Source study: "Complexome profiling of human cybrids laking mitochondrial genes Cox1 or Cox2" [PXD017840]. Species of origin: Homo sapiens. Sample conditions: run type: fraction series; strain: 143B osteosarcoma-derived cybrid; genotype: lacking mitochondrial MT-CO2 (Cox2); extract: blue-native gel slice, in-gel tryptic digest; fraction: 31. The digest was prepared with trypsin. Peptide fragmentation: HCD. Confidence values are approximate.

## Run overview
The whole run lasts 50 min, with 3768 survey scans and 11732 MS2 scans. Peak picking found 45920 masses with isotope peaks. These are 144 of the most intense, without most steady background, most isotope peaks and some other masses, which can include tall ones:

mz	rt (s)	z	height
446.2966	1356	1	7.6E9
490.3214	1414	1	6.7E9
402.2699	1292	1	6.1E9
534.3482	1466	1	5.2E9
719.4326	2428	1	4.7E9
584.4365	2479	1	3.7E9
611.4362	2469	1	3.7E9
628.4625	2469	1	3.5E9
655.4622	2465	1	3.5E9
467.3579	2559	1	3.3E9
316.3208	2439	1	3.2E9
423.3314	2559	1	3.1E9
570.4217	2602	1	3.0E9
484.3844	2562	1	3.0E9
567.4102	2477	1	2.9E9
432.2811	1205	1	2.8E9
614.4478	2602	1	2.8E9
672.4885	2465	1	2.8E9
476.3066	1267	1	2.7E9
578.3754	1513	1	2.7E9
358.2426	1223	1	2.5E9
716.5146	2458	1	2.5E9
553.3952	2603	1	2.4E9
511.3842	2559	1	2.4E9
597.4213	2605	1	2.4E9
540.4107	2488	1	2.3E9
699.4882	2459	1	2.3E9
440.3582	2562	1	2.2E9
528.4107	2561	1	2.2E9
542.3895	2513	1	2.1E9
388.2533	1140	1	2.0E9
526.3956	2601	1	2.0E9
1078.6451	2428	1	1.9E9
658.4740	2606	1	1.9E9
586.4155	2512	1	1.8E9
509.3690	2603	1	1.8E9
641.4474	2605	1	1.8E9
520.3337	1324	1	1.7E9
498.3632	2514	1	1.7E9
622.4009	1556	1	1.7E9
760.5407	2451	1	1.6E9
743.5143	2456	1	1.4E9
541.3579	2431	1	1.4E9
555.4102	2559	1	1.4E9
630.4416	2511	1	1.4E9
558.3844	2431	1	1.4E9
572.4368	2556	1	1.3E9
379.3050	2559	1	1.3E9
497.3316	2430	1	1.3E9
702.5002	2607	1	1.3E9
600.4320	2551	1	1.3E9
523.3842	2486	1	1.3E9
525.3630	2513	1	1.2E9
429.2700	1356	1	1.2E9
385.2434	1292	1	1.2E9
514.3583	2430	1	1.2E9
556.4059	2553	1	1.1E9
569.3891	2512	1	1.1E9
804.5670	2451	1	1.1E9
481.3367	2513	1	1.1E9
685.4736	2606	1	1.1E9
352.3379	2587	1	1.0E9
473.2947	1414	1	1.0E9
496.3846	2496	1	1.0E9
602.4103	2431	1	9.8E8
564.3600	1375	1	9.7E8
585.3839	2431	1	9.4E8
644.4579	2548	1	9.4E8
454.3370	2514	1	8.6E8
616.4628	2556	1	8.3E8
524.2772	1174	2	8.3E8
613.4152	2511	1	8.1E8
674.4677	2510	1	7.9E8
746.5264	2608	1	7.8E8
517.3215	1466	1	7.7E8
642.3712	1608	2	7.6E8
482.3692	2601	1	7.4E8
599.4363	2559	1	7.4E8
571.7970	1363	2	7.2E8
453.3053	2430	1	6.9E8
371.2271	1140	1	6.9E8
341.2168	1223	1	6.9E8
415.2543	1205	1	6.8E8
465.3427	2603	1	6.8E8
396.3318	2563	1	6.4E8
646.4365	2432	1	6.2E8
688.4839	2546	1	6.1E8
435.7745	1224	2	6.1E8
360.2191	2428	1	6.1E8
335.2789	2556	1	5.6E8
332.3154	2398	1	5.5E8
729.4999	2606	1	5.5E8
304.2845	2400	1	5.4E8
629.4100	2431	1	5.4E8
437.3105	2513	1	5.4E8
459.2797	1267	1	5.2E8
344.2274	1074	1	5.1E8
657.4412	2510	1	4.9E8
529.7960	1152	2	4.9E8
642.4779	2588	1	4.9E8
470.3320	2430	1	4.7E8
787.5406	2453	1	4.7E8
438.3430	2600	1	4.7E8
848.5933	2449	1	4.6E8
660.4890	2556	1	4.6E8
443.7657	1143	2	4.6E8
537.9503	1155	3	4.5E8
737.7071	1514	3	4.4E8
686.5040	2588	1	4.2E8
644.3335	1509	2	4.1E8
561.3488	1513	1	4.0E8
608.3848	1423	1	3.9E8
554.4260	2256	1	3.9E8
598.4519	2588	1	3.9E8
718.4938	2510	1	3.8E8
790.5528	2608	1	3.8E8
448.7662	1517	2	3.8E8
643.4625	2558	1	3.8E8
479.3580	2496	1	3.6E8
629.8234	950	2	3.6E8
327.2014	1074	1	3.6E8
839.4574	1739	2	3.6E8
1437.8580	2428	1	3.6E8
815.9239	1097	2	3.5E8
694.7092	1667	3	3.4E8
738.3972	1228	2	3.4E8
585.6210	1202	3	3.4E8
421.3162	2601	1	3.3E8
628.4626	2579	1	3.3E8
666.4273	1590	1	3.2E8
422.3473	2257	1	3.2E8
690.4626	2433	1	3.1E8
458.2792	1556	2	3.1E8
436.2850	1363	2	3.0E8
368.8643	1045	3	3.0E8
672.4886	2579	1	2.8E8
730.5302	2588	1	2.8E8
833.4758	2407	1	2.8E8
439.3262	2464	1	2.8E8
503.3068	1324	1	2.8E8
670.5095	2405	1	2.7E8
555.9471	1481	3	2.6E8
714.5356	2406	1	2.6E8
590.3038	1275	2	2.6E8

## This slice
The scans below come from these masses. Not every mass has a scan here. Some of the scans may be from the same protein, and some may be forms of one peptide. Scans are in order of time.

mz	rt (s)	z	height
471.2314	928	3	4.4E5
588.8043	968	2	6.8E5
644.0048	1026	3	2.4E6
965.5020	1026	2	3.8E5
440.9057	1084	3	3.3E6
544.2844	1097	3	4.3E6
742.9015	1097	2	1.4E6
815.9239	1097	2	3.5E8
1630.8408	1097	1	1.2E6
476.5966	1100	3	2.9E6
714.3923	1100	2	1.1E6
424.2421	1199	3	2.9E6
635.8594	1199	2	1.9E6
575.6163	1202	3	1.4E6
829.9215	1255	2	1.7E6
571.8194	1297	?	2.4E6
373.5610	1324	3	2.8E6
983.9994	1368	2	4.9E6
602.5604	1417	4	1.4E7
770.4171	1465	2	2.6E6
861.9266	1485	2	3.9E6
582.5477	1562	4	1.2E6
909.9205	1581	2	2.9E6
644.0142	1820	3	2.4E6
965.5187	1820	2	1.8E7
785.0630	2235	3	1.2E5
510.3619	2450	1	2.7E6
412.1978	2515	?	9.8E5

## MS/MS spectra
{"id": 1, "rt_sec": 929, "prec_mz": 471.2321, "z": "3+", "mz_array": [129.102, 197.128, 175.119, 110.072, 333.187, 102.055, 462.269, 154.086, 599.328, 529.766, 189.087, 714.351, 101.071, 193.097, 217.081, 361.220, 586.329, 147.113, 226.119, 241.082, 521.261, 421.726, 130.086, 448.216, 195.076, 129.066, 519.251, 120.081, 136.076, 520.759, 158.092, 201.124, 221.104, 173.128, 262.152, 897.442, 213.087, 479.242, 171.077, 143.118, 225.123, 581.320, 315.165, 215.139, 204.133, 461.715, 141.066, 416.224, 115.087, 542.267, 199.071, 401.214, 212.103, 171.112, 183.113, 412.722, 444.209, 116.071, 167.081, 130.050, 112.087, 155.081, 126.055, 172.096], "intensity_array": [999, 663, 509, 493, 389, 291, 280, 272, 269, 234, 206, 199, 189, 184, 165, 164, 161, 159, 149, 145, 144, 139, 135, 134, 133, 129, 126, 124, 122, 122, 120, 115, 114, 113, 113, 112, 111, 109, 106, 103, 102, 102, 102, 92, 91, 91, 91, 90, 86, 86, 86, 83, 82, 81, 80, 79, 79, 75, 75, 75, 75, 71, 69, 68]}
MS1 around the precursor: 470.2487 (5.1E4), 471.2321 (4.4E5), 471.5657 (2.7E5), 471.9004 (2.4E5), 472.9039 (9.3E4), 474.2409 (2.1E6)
Assignments: 175.12 is y1, 262.15 is y2, 361.22 is y3, 462.27 is y4, 599.33 is y5, 714.35 is y6, 421.73 is y7^2, 479.24 is y8^2, 529.77 is y9^2, 241.08 is b2, 158.09 is y1-NH3, 581.32 is y5-H2O, 412.72 is y7-H2O^2, 520.76 is y9-H2O^2, 213.09 is a2, 101.07 is Q immonium, 102.06 is E immonium, 110.07 is H immonium, 112.09 is R-NH3 immonium, 521.26 is y9-H2O^2+i
Interpretation: [Gln->pyro-Glu]-QEITDKDHTVSR
Probability: 0.99
Protein: Rho-associated protein kinase 1 (ROCK1, Q13464)

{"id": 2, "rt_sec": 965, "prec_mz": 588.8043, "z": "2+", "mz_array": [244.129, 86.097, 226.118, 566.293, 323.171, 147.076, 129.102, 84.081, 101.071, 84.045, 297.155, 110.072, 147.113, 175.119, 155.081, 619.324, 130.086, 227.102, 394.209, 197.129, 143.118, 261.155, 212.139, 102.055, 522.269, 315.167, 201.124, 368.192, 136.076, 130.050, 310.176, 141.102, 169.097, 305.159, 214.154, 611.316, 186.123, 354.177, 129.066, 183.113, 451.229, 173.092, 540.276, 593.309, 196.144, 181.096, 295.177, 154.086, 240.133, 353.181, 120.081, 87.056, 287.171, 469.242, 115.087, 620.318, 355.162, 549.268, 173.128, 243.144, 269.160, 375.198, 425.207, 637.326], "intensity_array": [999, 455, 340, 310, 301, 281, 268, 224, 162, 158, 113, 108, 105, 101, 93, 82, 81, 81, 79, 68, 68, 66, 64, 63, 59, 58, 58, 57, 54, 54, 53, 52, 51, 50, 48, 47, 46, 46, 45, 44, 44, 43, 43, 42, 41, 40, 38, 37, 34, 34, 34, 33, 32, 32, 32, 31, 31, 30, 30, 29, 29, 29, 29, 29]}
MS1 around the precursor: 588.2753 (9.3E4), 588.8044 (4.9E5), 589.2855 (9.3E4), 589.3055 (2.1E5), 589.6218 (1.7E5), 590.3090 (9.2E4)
Assignments: 147.08 is y1, 469.24 is y4, 566.29 is y5, 637.33 is y6, 173.09 is b2, 244.13 is b3, 315.17 is b4, 540.28 is b7, 611.32 is b8, 129.07 is y1-H2O, 130.05 is y1-NH3, 227.10 is y2-NH3, 354.18 is y3-H2O, 355.16 is y3-NH3, 451.23 is y4-H2O, 549.27 is y5-NH3, 155.08 is b2-H2O, 226.12 is b3-H2O, 297.16 is b4-H2O, 394.21 is b5-H2O, 522.27 is b7-H2O, 593.31 is b8-H2O, 287.17 is a4, 141.10 is int AP-CO, 169.10 is int AP, 240.13 is int AAP, 323.17 is int PPQ, 84.05 is Q-NH3 immonium, 101.07 is Q immonium
Interpretation: ATAAPAGAPPQPQ
Probability: 0.99
Protein: Cytochrome b-c1 complex subunit 2, mitochondrial (UQCRC2, P22695)

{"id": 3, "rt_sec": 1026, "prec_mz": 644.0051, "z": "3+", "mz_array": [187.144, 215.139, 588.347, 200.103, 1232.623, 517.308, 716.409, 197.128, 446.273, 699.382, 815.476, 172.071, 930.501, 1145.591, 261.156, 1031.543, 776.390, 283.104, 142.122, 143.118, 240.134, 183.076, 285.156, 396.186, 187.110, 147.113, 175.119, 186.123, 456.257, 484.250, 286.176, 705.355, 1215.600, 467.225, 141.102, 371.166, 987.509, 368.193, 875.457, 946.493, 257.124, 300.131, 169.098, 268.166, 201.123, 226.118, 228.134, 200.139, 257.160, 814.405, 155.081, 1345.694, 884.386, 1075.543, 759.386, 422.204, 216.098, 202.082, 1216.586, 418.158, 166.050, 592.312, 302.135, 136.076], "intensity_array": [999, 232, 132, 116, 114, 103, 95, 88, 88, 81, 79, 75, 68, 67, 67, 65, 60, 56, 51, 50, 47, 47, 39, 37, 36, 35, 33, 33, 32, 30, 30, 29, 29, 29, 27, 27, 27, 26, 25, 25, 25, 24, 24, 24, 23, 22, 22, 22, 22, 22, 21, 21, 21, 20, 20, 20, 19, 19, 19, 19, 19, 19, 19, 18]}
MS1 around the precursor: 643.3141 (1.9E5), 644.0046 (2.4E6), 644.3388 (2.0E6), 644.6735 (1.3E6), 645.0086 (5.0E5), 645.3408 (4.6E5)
Assignments: 147.11 is y1, 261.16 is y2, 446.27 is y3, 517.31 is y4, 588.35 is y5, 716.41 is y6, 815.48 is y7, 930.50 is y8, 1031.54 is y9, 1145.59 is y10, 1232.62 is y11, 215.14 is b2, 286.18 is b3, 699.38 is y6-NH3, 1215.60 is y11-NH3, 814.41 is y15-NH3^2, 197.13 is b2-H2O, 268.17 is b3-H2O, 187.14 is a2, 172.07 is int GN, 200.10 is int AQ, 200.14 is int NL-CO, 201.12 is int LS, 202.08 is int SN, 216.10 is int NT, 228.13 is int NL, 257.12 is int AQG, 257.16 is int AK[Carbamidomethyl], 285.16 is int GNL, 300.13 is int QGN, 371.17 is int AQGN, 418.16 is int SNTD, 456.26 is int QAAK[Carbamidomethyl]
Interpretation: TIAQGNLSNTDVQAAK[Carbamidomethyl]NK
Probability: 0.90
Protein: Cytochrome b-c1 complex subunit 2, mitochondrial (UQCRC2, P22695)

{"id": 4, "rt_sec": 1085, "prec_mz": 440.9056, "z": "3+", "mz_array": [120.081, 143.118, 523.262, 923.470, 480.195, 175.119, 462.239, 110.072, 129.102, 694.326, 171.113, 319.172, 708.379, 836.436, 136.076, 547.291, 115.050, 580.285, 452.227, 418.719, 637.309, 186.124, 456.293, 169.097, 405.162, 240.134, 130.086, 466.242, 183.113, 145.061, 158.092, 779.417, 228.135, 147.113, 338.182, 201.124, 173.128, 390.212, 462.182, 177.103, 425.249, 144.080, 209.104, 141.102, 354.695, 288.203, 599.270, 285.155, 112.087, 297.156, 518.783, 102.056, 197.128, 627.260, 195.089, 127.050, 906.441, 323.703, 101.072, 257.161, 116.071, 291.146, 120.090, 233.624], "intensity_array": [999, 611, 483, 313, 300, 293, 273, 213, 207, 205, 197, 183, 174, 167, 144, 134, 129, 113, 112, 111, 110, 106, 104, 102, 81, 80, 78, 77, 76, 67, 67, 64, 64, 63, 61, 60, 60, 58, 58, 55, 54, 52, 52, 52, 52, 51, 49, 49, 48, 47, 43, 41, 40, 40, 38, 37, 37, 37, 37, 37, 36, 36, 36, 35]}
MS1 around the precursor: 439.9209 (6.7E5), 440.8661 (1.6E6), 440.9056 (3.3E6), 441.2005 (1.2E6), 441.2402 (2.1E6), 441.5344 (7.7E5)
Assignments: 175.12 is y1, 338.18 is y2, 452.23 is y3, 523.26 is y4, 708.38 is y5, 354.70 is y5^2, 779.42 is y6, 390.21 is y6^2, 836.44 is y7, 418.72 is y7^2, 923.47 is y8, 462.24 is y8^2, 518.78 is y9^2, 547.29 is y10^2, 115.05 is b2, 228.14 is b3, 285.16 is b4, 158.09 is y1-NH3, 906.44 is y8-NH3, 257.16 is a4, 112.09 is R-NH3 immonium, 136.08 is Y immonium
Interpretation: GGLGLSGAK[Carbamidomethyl]ANYR
Probability: 0.75
Runners-up: none of these 0.25
Protein: Cytochrome b-c1 complex subunit 2, mitochondrial (UQCRC2, P22695), if the peptide is right

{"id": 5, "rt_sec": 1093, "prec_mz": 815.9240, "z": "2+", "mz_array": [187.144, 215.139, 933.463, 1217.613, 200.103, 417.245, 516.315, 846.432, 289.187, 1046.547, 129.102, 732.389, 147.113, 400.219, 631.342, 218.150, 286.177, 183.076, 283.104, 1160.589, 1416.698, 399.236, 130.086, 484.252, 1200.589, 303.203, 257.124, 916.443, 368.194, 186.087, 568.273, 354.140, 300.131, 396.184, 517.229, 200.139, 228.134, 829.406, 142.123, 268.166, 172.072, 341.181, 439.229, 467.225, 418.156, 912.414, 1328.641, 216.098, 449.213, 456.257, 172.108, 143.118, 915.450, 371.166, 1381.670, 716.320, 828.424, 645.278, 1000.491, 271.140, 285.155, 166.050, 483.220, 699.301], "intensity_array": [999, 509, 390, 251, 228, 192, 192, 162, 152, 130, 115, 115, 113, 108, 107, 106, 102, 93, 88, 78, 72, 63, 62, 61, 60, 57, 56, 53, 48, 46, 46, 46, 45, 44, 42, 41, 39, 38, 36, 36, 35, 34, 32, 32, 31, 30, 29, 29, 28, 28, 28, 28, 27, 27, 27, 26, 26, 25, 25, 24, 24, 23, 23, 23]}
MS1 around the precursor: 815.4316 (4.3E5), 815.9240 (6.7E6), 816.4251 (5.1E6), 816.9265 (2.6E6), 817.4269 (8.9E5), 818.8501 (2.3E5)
Compared with scan 3, the neutral mass is about 299.16 Da lighter. Shared peaks include scan 3's b2, b3 and y1. Moved by the same mass: that scan's y4 to 218.15 (y2 here), y5 to 289.19 (y3 here), y6 to 417.25 (y4 here), y7 to 516.32 (y5 here), y8 to 631.34 (y6 here).
Assignments: 147.11 is y1, 218.15 is y2, 289.19 is y3, 417.25 is y4, 516.32 is y5, 631.34 is y6, 732.39 is y7, 846.43 is y8, 933.46 is y9, 1046.55 is y10, 1160.59 is y11, 1217.61 is y12, 1416.70 is y14, 215.14 is b2, 286.18 is b3, 129.10 is y1-H2O, 130.09 is y1-NH3, 200.14 is y2-H2O, 399.24 is y4-H2O, 400.22 is y4-NH3, 828.42 is y8-H2O, 829.41 is y8-NH3, 915.45 is y9-H2O, 916.44 is y9-NH3, 1200.59 is y12-NH3, 1328.64 is y13-NH3, 268.17 is b3-H2O, 568.27 is b6-NH3, 187.14 is a2, 172.07 is int GN, 172.11 is int AQ-CO, 186.09 is int QG, 200.10 is int AQ, 216.10 is int NT, 228.13 is int NL, 257.12 is int AQG, 271.14 is int QAA, 285.16 is int GNL, 300.13 is int QGN, 371.17 is int AQGN, 418.16 is int SNTD
Interpretation: TIAQGNLSNTDVQAAK
Probability: 0.99
Protein: Cytochrome b-c1 complex subunit 2, mitochondrial (UQCRC2, P22695)

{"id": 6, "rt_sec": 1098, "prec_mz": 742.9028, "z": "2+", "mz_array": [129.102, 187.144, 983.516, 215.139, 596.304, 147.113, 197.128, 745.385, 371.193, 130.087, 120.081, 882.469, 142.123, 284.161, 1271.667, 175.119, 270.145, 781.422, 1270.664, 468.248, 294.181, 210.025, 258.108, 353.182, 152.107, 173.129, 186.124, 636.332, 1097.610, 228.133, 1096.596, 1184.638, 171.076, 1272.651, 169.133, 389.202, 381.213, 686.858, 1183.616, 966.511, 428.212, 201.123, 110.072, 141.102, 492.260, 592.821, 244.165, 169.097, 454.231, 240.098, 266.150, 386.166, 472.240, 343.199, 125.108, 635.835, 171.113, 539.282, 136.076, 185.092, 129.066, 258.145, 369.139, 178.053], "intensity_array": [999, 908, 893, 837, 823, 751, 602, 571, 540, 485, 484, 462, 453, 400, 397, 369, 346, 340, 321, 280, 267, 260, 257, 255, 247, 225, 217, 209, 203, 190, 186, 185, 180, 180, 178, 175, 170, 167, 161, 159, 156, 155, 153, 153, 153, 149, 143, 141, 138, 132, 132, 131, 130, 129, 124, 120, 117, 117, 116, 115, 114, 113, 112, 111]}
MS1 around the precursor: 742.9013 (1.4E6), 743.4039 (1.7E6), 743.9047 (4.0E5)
Assignments: 147.11 is y1, 294.18 is y2, 381.21 is y3, 468.25 is y4, 539.28 is y5, 596.30 is y6, 781.42 is y7, 882.47 is y8, 983.52 is y9, 492.26 is y9^2, 1096.60 is y10, 1270.66 is y12, 635.84 is y12^2, 215.14 is b2, 389.20 is b4, 129.10 is y1-H2O, 130.09 is y1-NH3, 197.13 is b2-H2O, 284.16 is b3-H2O, 371.19 is b4-H2O, 187.14 is a2, 129.07 is int GA, 173.13 is int SL-CO, 201.12 is int SL, 120.08 is F immonium, 1271.67 is y12+i
Interpretation: LTSSLTTK[Carbamidomethyl]GASSFK
Probability: 0.75
Runners-up: none of these 0.25
Protein: Cytochrome b-c1 complex subunit 2, mitochondrial (UQCRC2, P22695), if the peptide is right

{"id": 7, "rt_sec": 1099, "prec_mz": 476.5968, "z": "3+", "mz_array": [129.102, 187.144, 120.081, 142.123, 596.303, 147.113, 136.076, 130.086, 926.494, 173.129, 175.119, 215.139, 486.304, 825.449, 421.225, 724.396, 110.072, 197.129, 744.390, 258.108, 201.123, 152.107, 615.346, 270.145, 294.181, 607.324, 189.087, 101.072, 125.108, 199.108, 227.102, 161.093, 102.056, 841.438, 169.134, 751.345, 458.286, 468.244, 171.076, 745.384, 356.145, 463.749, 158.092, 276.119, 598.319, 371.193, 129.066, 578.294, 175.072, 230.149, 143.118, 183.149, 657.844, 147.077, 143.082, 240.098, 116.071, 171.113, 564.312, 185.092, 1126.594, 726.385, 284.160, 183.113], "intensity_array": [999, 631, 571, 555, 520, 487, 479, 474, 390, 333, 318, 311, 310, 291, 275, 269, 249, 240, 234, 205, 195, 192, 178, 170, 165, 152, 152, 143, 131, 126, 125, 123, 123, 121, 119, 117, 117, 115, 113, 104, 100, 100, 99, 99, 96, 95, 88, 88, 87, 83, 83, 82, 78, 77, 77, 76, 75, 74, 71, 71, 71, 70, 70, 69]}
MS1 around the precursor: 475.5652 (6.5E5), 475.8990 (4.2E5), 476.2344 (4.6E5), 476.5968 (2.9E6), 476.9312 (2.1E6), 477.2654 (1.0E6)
Assignments: 147.11 is y1, 294.18 is y2, 468.24 is y4, 270.15 is y5^2, 596.30 is y6, 724.40 is y7, 825.45 is y8, 926.49 is y9, 463.75 is y9^2, 607.32 is y12^2, 657.84 is y13^2, 215.14 is b2, 129.10 is y1-H2O, 130.09 is y1-NH3, 578.29 is y6-H2O, 598.32 is y12-H2O^2, 197.13 is b2-H2O, 284.16 is b3-H2O, 371.19 is b4-H2O, 187.14 is a2, 101.07 is int GA-CO, 129.07 is int GA, 147.08 is int SS-CO, 161.09 is int TS-CO, 171.08 is int TS-H2O, 173.13 is int SL-CO, 175.07 is int SS, 183.11 is int SL-H2O, 189.09 is int TS, 201.12 is int SL, 230.15 is int TK, 258.11 is int TSS-H2O, 276.12 is int TSS, 120.08 is F immonium
Interpretation: LTSSLTTKGASSFK
Probability: 0.99
Protein: Cytochrome b-c1 complex subunit 2, mitochondrial (UQCRC2, P22695)

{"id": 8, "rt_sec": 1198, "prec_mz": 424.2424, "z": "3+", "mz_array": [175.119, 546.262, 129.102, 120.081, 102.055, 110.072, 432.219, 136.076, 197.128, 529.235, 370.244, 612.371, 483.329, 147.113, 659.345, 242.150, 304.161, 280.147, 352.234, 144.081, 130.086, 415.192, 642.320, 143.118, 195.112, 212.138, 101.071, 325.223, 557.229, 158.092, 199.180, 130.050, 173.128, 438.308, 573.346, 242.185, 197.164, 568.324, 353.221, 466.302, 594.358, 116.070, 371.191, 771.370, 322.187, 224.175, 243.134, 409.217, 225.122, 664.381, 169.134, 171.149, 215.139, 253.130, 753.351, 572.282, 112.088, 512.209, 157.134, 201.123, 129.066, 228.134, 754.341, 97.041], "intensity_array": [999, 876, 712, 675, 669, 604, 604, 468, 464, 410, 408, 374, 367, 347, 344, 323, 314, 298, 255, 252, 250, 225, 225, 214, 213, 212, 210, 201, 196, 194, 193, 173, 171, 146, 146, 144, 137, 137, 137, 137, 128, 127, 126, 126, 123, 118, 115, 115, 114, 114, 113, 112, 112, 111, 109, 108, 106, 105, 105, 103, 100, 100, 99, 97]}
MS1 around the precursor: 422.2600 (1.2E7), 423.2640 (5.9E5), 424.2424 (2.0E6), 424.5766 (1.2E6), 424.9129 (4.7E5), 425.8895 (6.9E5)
Assignments: 175.12 is y1, 304.16 is y2, 432.22 is y3, 546.26 is y4, 659.35 is y5, 242.19 is b2, 370.24 is b3, 483.33 is b4, 612.37 is b5, 158.09 is y1-NH3, 415.19 is y3-NH3, 529.24 is y4-NH3, 642.32 is y5-NH3, 224.18 is b2-H2O, 352.23 is b3-H2O, 353.22 is b3-NH3, 466.30 is b4-NH3, 594.36 is b5-H2O, 371.19 is int QLE, 101.07 is Q immonium, 102.06 is E immonium, 112.09 is R-NH3 immonium
Interpretation: KLQLELNQER
Probability: 0.99
Protein: Rho-associated protein kinase 1 (ROCK1, Q13464)

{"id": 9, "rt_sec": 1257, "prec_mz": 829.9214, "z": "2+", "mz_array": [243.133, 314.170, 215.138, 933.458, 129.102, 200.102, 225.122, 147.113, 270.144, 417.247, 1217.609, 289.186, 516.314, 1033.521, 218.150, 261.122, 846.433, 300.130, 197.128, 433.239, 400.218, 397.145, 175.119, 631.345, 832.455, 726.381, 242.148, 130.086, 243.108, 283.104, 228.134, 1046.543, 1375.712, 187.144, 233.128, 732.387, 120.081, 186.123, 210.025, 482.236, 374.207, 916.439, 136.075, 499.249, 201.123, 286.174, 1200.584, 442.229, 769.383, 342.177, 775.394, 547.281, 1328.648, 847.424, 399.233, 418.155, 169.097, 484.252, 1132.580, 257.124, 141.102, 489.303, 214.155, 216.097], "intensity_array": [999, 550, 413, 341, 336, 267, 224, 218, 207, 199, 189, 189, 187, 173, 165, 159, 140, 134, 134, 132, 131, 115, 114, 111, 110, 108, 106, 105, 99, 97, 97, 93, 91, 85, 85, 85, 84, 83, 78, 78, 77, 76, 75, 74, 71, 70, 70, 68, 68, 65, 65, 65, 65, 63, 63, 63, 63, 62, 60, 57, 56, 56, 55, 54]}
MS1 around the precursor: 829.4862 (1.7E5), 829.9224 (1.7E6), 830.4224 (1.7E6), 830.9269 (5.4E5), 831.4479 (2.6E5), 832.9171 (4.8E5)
Against scan 5, this peptide measures about 27.99 Da heavier. Recurring here: scan 5's y4, y5, y6, y7, y8, y9, y10 and y12. Shifted by that mass: scan 5's b2 to 243.13, b3 to 314.17.
Assignments: 147.11 is y1, 218.15 is y2, 289.19 is y3, 417.25 is y4, 516.31 is y5, 631.35 is y6, 732.39 is y7, 846.43 is y8, 933.46 is y9, 1046.54 is y10, 1217.61 is y12, 243.13 is b2, 314.17 is b3, 442.23 is b4, 499.25 is b5, 726.38 is b7, 129.10 is y1-H2O, 130.09 is y1-NH3, 201.12 is y2-NH3, 399.23 is y4-H2O, 400.22 is y4-NH3, 916.44 is y9-NH3, 1200.58 is y12-NH3, 1328.65 is y13-NH3, 225.12 is b2-H2O, 215.14 is a2, 286.17 is a3, 200.10 is int AQ, 216.10 is int NT, 228.13 is int NL, 257.12 is int AQG, 300.13 is int QGN, 418.16 is int SNTD
Interpretation: [Formyl]-TIAQGNLSNTDVQAAK
Probability: 0.90
Protein: Cytochrome b-c1 complex subunit 2, mitochondrial (UQCRC2, P22695)

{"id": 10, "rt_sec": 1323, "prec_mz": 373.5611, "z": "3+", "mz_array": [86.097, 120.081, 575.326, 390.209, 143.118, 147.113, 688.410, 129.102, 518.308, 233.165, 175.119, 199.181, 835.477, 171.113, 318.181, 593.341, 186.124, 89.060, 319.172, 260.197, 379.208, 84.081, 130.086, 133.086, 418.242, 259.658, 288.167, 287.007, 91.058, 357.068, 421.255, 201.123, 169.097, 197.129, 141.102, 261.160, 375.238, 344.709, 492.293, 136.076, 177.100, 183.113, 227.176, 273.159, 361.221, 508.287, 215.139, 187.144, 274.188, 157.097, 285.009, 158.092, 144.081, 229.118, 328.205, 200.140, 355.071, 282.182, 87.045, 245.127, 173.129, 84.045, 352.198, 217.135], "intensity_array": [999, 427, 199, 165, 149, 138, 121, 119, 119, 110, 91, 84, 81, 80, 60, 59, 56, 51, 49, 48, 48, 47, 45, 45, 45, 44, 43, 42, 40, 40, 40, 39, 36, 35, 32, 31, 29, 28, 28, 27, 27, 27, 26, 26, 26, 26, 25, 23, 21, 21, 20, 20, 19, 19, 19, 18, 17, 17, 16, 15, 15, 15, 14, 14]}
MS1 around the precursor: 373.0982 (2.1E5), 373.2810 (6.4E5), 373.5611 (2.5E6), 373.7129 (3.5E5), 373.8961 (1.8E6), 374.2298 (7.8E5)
Assignments: 175.12 is y1, 319.17 is y3, 390.21 is y4, 575.33 is y5, 288.17 is y5^2, 688.41 is y6, 344.71 is y6^2, 835.48 is y7, 418.24 is y7^2, 171.11 is b2, 158.09 is y1-NH3, 245.13 is y2-NH3, 143.12 is a2, 233.17 is int LF-CO, 261.16 is int LF, 318.18 is int GLF, 86.10 is L/I immonium, 120.08 is F immonium
Interpretation: IGLFIK[Carbamidomethyl]AGSR
Probability: 0.75
Runners-up: none of these 0.25
Protein: Cytochrome b-c1 complex subunit 2, mitochondrial (UQCRC2, P22695), if the peptide is right

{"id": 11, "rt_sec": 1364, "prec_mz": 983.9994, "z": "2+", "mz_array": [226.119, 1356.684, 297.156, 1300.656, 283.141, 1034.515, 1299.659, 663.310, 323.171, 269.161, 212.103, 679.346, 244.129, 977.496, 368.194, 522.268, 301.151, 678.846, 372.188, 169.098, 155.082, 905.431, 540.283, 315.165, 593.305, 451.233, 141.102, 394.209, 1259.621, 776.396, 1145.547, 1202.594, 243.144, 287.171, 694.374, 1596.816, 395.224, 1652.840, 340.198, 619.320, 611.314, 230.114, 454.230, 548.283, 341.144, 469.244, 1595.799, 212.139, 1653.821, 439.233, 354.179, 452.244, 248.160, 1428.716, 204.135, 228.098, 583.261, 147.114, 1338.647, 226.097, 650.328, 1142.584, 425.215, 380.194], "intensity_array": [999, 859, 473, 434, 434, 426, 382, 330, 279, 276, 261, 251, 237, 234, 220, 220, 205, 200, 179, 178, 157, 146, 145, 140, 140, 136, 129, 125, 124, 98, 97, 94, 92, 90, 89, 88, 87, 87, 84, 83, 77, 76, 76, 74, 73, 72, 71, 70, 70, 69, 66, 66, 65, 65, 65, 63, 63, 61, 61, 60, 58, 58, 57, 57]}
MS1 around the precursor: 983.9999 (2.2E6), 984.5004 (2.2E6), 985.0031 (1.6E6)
Relative to scan 2, this peptide measures about 790.39 Da heavier. Recurring here: scan 2's b3, b4, b7 and b8. Moved by the same mass: scan 2's y4 to 1259.62 (y10 here), y5 to 1356.68 (y11 here).
Assignments: 147.11 is y1, 248.16 is y2, 395.22 is y3, 694.37 is y5, 1034.52 is y8, 1259.62 is y10, 1356.68 is y11, 678.85 is y11^2, 1652.84 is y15, 244.13 is b3, 315.17 is b4, 540.28 is b7, 611.31 is b8, 1145.55 is y9-NH3, 1338.65 is y11-H2O, 155.08 is b2-H2O, 226.12 is b3-H2O, 297.16 is b4-H2O, 394.21 is b5-H2O, 522.27 is b7-H2O, 593.31 is b8-H2O, 287.17 is a4, 141.10 is int AP-CO, 169.10 is int AP, 323.17 is int PPQ, 341.14 is int PQD, 354.18 is int QPQ, 451.23 is int PQPQ, 454.23 is int PQDL, 548.28 is int PPQPQ, 663.31 is int PPQPQD, 679.35 is int PQPQDL
Interpretation: ATAAPAGAPPQPQDLE[Carbamidomethyl]FTK
Probability: 0.65
Runners-up: none of these 0.35
Protein: Cytochrome b-c1 complex subunit 2, mitochondrial (UQCRC2, P22695), if the peptide is right

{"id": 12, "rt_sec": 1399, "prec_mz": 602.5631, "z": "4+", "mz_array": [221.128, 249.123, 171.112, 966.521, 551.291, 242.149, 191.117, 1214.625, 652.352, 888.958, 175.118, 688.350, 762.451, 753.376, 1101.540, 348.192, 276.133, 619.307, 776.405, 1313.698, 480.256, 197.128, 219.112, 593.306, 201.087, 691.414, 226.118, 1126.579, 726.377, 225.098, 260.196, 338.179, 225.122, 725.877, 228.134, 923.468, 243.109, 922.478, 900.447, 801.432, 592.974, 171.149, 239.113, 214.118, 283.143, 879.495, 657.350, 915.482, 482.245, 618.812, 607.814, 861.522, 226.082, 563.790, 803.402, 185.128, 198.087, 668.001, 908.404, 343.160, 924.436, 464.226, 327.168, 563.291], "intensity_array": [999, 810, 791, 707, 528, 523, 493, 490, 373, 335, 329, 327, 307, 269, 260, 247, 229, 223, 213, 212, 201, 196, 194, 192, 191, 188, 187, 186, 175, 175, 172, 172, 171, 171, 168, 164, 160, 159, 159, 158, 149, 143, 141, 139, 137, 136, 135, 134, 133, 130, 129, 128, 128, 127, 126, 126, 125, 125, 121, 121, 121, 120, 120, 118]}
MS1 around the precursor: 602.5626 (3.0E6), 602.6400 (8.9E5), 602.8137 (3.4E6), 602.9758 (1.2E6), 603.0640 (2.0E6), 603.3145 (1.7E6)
Assignments: 175.12 is y1, 338.18 is y2, 480.26 is y4, 551.29 is y5, 688.35 is y6, 801.43 is y7, 915.48 is y8, 1101.54 is y9, 1214.63 is y10, 607.81 is y10^2, 1313.70 is y11, 657.35 is y11^2, 725.88 is y12^2, 776.41 is y13^2, 888.96 is y15^2, 592.97 is y15^3, 171.11 is b2, 242.15 is b3, 214.12 is int AAA, 327.17 is int PQT, 464.23 is int PQTH, 563.29 is int PQTHV, 593.31 is y15^3+i, 726.38 is y12^2+i
Interpretation: AVAFQNPQTHVIE[Carbamidomethyl]NLHAAAYR
Probability: 0.75
Runners-up: none of these 0.25
Protein: Cytochrome b-c1 complex subunit 2, mitochondrial (UQCRC2, P22695), if the peptide is right

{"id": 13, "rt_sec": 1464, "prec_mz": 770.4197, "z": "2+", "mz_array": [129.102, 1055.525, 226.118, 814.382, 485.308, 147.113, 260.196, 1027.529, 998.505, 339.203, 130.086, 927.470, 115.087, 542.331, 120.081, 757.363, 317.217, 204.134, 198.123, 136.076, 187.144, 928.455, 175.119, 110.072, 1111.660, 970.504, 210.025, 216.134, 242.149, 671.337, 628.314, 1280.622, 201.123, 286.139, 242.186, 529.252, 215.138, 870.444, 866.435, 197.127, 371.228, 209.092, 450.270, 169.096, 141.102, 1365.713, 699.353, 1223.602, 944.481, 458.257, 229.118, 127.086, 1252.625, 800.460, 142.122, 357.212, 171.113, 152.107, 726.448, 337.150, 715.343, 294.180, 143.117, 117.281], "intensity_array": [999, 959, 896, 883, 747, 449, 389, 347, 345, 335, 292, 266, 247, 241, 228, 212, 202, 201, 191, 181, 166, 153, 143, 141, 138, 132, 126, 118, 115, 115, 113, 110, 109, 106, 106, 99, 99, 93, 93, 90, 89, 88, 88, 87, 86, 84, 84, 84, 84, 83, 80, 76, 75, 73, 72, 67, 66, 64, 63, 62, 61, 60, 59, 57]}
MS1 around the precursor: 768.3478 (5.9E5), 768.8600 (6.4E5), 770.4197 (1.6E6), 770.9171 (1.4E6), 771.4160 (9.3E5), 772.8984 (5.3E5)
Assignments: 147.11 is y1, 260.20 is y2, 485.31 is y4, 726.45 is y6, 529.25 is b3, 628.31 is b4, 699.35 is b5, 814.38 is b6, 927.47 is b7, 1055.53 is b8, 1280.62 is b10, 129.10 is y1-H2O, 130.09 is y1-NH3, 242.19 is y2-H2O, 371.23 is y3-NH3, 1365.71 is y11-H2O, 1027.53 is a8, 286.14 is int VAD, 339.20 is int LQP
Interpretation: RWE[Carbamidomethyl]VADLQPQLK
Probability: 0.40
Runners-up: [Carbamidomethyl]-RWEVADLQPQLK 0.30; none of these 0.30
The peaks do not settle the modification site.
Protein: Cytochrome b-c1 complex subunit 2, mitochondrial (UQCRC2, P22695), if the peptide is right

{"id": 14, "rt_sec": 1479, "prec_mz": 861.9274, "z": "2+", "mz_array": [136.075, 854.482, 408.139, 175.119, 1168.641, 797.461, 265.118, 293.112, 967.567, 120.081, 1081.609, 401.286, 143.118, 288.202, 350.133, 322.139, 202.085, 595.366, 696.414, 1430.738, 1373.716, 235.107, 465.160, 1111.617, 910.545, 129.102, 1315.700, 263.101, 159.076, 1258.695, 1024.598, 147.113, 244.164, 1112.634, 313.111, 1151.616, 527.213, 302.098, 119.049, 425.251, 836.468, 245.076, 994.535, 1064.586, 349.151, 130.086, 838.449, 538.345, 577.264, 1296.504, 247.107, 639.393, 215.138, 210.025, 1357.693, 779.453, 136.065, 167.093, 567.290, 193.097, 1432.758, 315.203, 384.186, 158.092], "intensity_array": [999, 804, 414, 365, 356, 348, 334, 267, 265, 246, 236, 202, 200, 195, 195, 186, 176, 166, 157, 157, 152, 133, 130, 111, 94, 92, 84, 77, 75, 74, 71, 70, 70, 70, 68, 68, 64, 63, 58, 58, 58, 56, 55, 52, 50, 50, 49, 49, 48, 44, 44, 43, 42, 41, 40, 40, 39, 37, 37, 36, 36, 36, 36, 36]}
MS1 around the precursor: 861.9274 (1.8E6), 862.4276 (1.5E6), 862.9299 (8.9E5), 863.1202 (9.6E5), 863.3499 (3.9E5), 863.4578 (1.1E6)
Assignments: 175.12 is y1, 288.20 is y2, 401.29 is y3, 595.37 is y4, 696.41 is y5, 797.46 is y6, 854.48 is y7, 967.57 is y8, 1081.61 is y9, 1168.64 is y10, 1315.70 is y11, 1430.74 is y12, 293.11 is b2, 408.14 is b3, 158.09 is y1-NH3, 779.45 is y6-H2O, 836.47 is y7-H2O, 1064.59 is y9-NH3, 1151.62 is y10-NH3, 265.12 is a2, 159.08 is int GT, 235.11 is int FS, 245.08 is int ED, 263.10 is int DF, 349.15 is int FSN, 350.13 is int DFS, 120.08 is F immonium, 136.08 is Y immonium
Interpretation: YEDFSNLGTTH[Carbamidomethyl]LLR
Probability: 0.75
Runners-up: none of these 0.25
Protein: Cytochrome b-c1 complex subunit 2, mitochondrial (UQCRC2, P22695), if the peptide is right

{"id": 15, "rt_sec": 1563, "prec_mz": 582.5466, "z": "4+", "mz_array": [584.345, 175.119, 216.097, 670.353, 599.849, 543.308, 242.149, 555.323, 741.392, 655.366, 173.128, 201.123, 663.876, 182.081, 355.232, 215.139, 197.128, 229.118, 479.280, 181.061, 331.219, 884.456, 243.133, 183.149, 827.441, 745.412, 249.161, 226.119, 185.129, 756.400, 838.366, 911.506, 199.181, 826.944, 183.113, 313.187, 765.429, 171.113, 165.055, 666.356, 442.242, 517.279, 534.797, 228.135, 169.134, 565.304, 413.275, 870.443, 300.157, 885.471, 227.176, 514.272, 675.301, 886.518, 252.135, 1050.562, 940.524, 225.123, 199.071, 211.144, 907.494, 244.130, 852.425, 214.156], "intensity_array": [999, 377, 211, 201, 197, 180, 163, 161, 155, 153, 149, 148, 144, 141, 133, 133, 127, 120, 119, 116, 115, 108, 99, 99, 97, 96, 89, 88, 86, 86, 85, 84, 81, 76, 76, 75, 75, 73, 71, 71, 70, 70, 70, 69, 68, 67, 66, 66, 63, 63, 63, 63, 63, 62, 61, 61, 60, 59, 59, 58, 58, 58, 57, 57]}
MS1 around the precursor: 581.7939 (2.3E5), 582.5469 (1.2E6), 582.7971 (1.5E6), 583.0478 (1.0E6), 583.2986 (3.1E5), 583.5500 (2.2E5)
Assignments: 175.12 is y1, 331.22 is y2, 886.52 is y7, 479.28 is y8^2, 543.31 is y9^2, 599.85 is y10^2, 663.88 is y11^2, 745.41 is y12^2, 826.94 is y13^2, 884.46 is y14^2, 216.10 is b2, 675.30 is b6, 838.37 is b7, 514.27 is y4-NH3, 756.40 is y6-NH3, 940.52 is y8-NH3, 534.80 is y9-NH3^2, 655.37 is y11-NH3^2, 199.07 is b2-NH3, 313.19 is int LQA, 827.44 is y13^2+i
Interpretation: SQTDKDYYQLQAILEAERR
Probability: 0.99
Protein: Rho-associated protein kinase 1 (ROCK1, Q13464)

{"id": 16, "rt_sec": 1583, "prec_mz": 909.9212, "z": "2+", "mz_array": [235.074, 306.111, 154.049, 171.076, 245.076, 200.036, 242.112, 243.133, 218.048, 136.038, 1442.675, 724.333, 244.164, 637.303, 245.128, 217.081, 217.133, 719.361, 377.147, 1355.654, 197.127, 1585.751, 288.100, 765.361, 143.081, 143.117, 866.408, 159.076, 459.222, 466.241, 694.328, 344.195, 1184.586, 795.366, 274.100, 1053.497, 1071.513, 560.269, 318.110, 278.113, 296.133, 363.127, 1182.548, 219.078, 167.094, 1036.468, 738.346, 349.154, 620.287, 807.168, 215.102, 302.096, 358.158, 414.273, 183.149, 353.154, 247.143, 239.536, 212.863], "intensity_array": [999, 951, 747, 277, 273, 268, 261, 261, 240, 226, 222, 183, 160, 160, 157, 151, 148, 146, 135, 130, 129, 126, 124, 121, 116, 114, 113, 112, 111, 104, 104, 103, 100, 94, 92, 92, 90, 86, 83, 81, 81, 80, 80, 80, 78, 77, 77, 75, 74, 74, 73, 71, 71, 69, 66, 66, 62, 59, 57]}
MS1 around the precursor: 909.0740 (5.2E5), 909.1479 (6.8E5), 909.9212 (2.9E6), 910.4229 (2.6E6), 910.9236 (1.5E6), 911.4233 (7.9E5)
Assignments: 719.36 is y6, 1071.51 is y9, 1184.59 is y10, 1355.65 is y12, 1442.68 is y13, 866.41 is y16^2, 235.07 is b2, 306.11 is b3, 377.15 is b4, 243.13 is y2-H2O, 358.16 is y3-H2O, 1053.50 is y9-H2O, 171.08 is b2-CH4SO, 242.11 is b3-CH4SO, 288.10 is b3-H2O, 278.11 is a3, 349.15 is a4, 344.20 is int PFV, 353.15 is int GH[Carbamidomethyl]T, 459.22 is int PFVD, 466.24 is int LGH[Carbamidomethyl]T
Interpretation: SM[Oxidation]AASGNLGH[Carbamidomethyl]TPFVDEL
Probability: 0.70
Runners-up: none of these 0.30
Protein: Cytochrome b-c1 complex subunit 2, mitochondrial (UQCRC2, P22695), if the peptide is right

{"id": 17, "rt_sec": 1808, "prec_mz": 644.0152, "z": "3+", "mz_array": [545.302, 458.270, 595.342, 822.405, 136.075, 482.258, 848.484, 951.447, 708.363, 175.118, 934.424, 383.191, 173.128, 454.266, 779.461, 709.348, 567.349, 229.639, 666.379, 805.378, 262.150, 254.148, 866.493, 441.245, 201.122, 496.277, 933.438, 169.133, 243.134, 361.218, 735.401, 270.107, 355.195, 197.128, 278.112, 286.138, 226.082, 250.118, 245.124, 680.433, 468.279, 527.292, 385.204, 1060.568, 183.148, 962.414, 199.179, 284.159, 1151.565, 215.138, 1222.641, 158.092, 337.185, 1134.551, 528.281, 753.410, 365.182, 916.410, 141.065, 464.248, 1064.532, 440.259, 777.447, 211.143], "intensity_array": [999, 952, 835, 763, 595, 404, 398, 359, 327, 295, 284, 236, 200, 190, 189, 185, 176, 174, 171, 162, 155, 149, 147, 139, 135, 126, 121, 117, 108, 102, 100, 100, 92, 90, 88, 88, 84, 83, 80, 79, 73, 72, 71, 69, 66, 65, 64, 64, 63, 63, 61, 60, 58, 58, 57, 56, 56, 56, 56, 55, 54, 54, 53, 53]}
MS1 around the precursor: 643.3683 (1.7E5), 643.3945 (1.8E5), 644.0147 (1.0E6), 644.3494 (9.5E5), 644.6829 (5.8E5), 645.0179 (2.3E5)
Assignments: 175.12 is y1, 262.15 is y2, 361.22 is y3, 458.27 is y4, 229.64 is y4^2, 545.30 is y5, 708.36 is y6, 822.41 is y7, 951.45 is y8, 1064.53 is y9, 1151.57 is y10, 211.14 is b2, 383.19 is b4, 496.28 is b5, 595.34 is b6, 779.46 is b8, 866.49 is b9, 158.09 is y1-NH3, 245.12 is y2-NH3, 440.26 is y4-H2O, 441.25 is y4-NH3, 527.29 is y5-H2O, 528.28 is y5-NH3, 805.38 is y7-NH3, 933.44 is y8-H2O, 934.42 is y8-NH3, 365.18 is b4-H2O, 848.48 is b9-H2O, 183.15 is a2, 355.20 is a4, 468.28 is a5, 567.35 is a6, 169.13 is int PV-CO, 173.13 is int SL-CO, 197.13 is int PV, 201.12 is int SL, 215.14 is int LE-CO, 243.13 is int LE, 250.12 is int NY-CO, 270.11 is int PN[Deamidated]G, 278.11 is int NY, 284.16 is int SPV, 286.14 is int N[Deamidated]GL, 385.20 is int N[Deamidated]GLV, 482.26 is int PN[Deamidated]GLV, 136.08 is Y immonium
Interpretation: LPN[Deamidated]GLVIASLENYSPVSR
Probability: 0.95
Protein: Cytochrome b-c1 complex subunit 2, mitochondrial (UQCRC2, P22695)

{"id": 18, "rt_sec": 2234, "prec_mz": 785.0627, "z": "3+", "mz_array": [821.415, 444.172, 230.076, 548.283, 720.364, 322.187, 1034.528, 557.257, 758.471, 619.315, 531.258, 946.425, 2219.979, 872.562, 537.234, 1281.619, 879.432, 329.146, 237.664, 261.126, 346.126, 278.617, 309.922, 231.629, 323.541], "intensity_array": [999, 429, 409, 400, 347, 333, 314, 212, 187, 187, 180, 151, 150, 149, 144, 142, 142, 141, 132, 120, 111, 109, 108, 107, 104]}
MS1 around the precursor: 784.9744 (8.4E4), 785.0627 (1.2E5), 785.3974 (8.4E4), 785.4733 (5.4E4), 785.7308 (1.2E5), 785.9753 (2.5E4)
Assignments: 322.19 is y2, 548.28 is y4, 619.32 is y5, 720.36 is y6, 821.42 is y7, 1034.53 is y9, 230.08 is b2, 329.15 is b3, 444.17 is b4, 557.26 is b5, 946.43 is b8, 531.26 is y4-NH3, 261.13 is int LM[Oxidation], 537.23 is int LM[Oxidation]EF
Interpretation: [Carbamidomethyl]-GDVDILM[Oxidation]EFLLNVTTAPEFR
Probability: 0.75
Runners-up: none of these 0.25
Protein: Cytochrome b-c1 complex subunit 2, mitochondrial (UQCRC2, P22695), if the peptide is right

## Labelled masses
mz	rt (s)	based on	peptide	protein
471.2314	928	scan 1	[Gln->pyro-Glu]-QEITDKDHTVSR	ROCK1
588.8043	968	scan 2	ATAAPAGAPPQPQ	UQCRC2
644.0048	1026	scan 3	TIAQGNLSNTDVQAAK[Carbamidomethyl]NK	UQCRC2
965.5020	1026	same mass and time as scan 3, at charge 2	TIAQGNLSNTDVQAAK[Carbamidomethyl]NK	UQCRC2
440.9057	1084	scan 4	GGLGLSGAK[Carbamidomethyl]ANYR (uncertain)	UQCRC2, if the peptide is right
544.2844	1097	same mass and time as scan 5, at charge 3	TIAQGNLSNTDVQAAK	UQCRC2
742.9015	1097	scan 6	LTSSLTTK[Carbamidomethyl]GASSFK (uncertain)	UQCRC2, if the peptide is right
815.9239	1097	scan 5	TIAQGNLSNTDVQAAK	UQCRC2
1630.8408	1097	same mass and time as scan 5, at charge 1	TIAQGNLSNTDVQAAK	UQCRC2
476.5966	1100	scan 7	LTSSLTTKGASSFK	UQCRC2
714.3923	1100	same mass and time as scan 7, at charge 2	LTSSLTTKGASSFK	UQCRC2
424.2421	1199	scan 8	KLQLELNQER	ROCK1
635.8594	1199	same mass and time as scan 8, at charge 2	KLQLELNQER	ROCK1
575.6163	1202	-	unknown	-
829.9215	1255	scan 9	[Formyl]-TIAQGNLSNTDVQAAK	UQCRC2
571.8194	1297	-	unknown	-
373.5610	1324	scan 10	IGLFIK[Carbamidomethyl]AGSR (uncertain)	UQCRC2, if the peptide is right
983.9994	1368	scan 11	ATAAPAGAPPQPQDLE[Carbamidomethyl]FTK (uncertain)	UQCRC2, if the peptide is right
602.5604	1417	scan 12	AVAFQNPQTHVIE[Carbamidomethyl]NLHAAAYR (uncertain)	UQCRC2, if the peptide is right
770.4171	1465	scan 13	RWE[Carbamidomethyl]VADLQPQLK (only a guess)	UQCRC2, if the peptide is right
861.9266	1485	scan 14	YEDFSNLGTTH[Carbamidomethyl]LLR (uncertain)	UQCRC2, if the peptide is right
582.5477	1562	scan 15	SQTDKDYYQLQAILEAERR	ROCK1
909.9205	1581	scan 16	SM[Oxidation]AASGNLGH[Carbamidomethyl]TPFVDEL (uncertain)	UQCRC2, if the peptide is right
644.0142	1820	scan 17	LPN[Deamidated]GLVIASLENYSPVSR	UQCRC2
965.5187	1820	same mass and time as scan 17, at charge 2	LPN[Deamidated]GLVIASLENYSPVSR	UQCRC2
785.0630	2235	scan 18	[Carbamidomethyl]-GDVDILM[Oxidation]EFLLNVTTAPEFR (uncertain)	UQCRC2, if the peptide is right
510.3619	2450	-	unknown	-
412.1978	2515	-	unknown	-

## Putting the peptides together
- Scans 1, 8 and 15: 3 peptides of Rho-associated protein kinase 1 (ROCK1, Q13464). These scans cover residues 597-615, 929-940 and 1036-1045 of its 1354 residues.
- Scans 2, 3, 5, 7, 9 and 17: 5 peptides of Cytochrome b-c1 complex subunit 2, mitochondrial (UQCRC2, P22695). These scans cover residues 24-36, 43-60, 85-98 and 360-377 of its 453 residues. Scans 4, 6, 10, 11, 12, 13, 14, 16 and 18 may belong here too.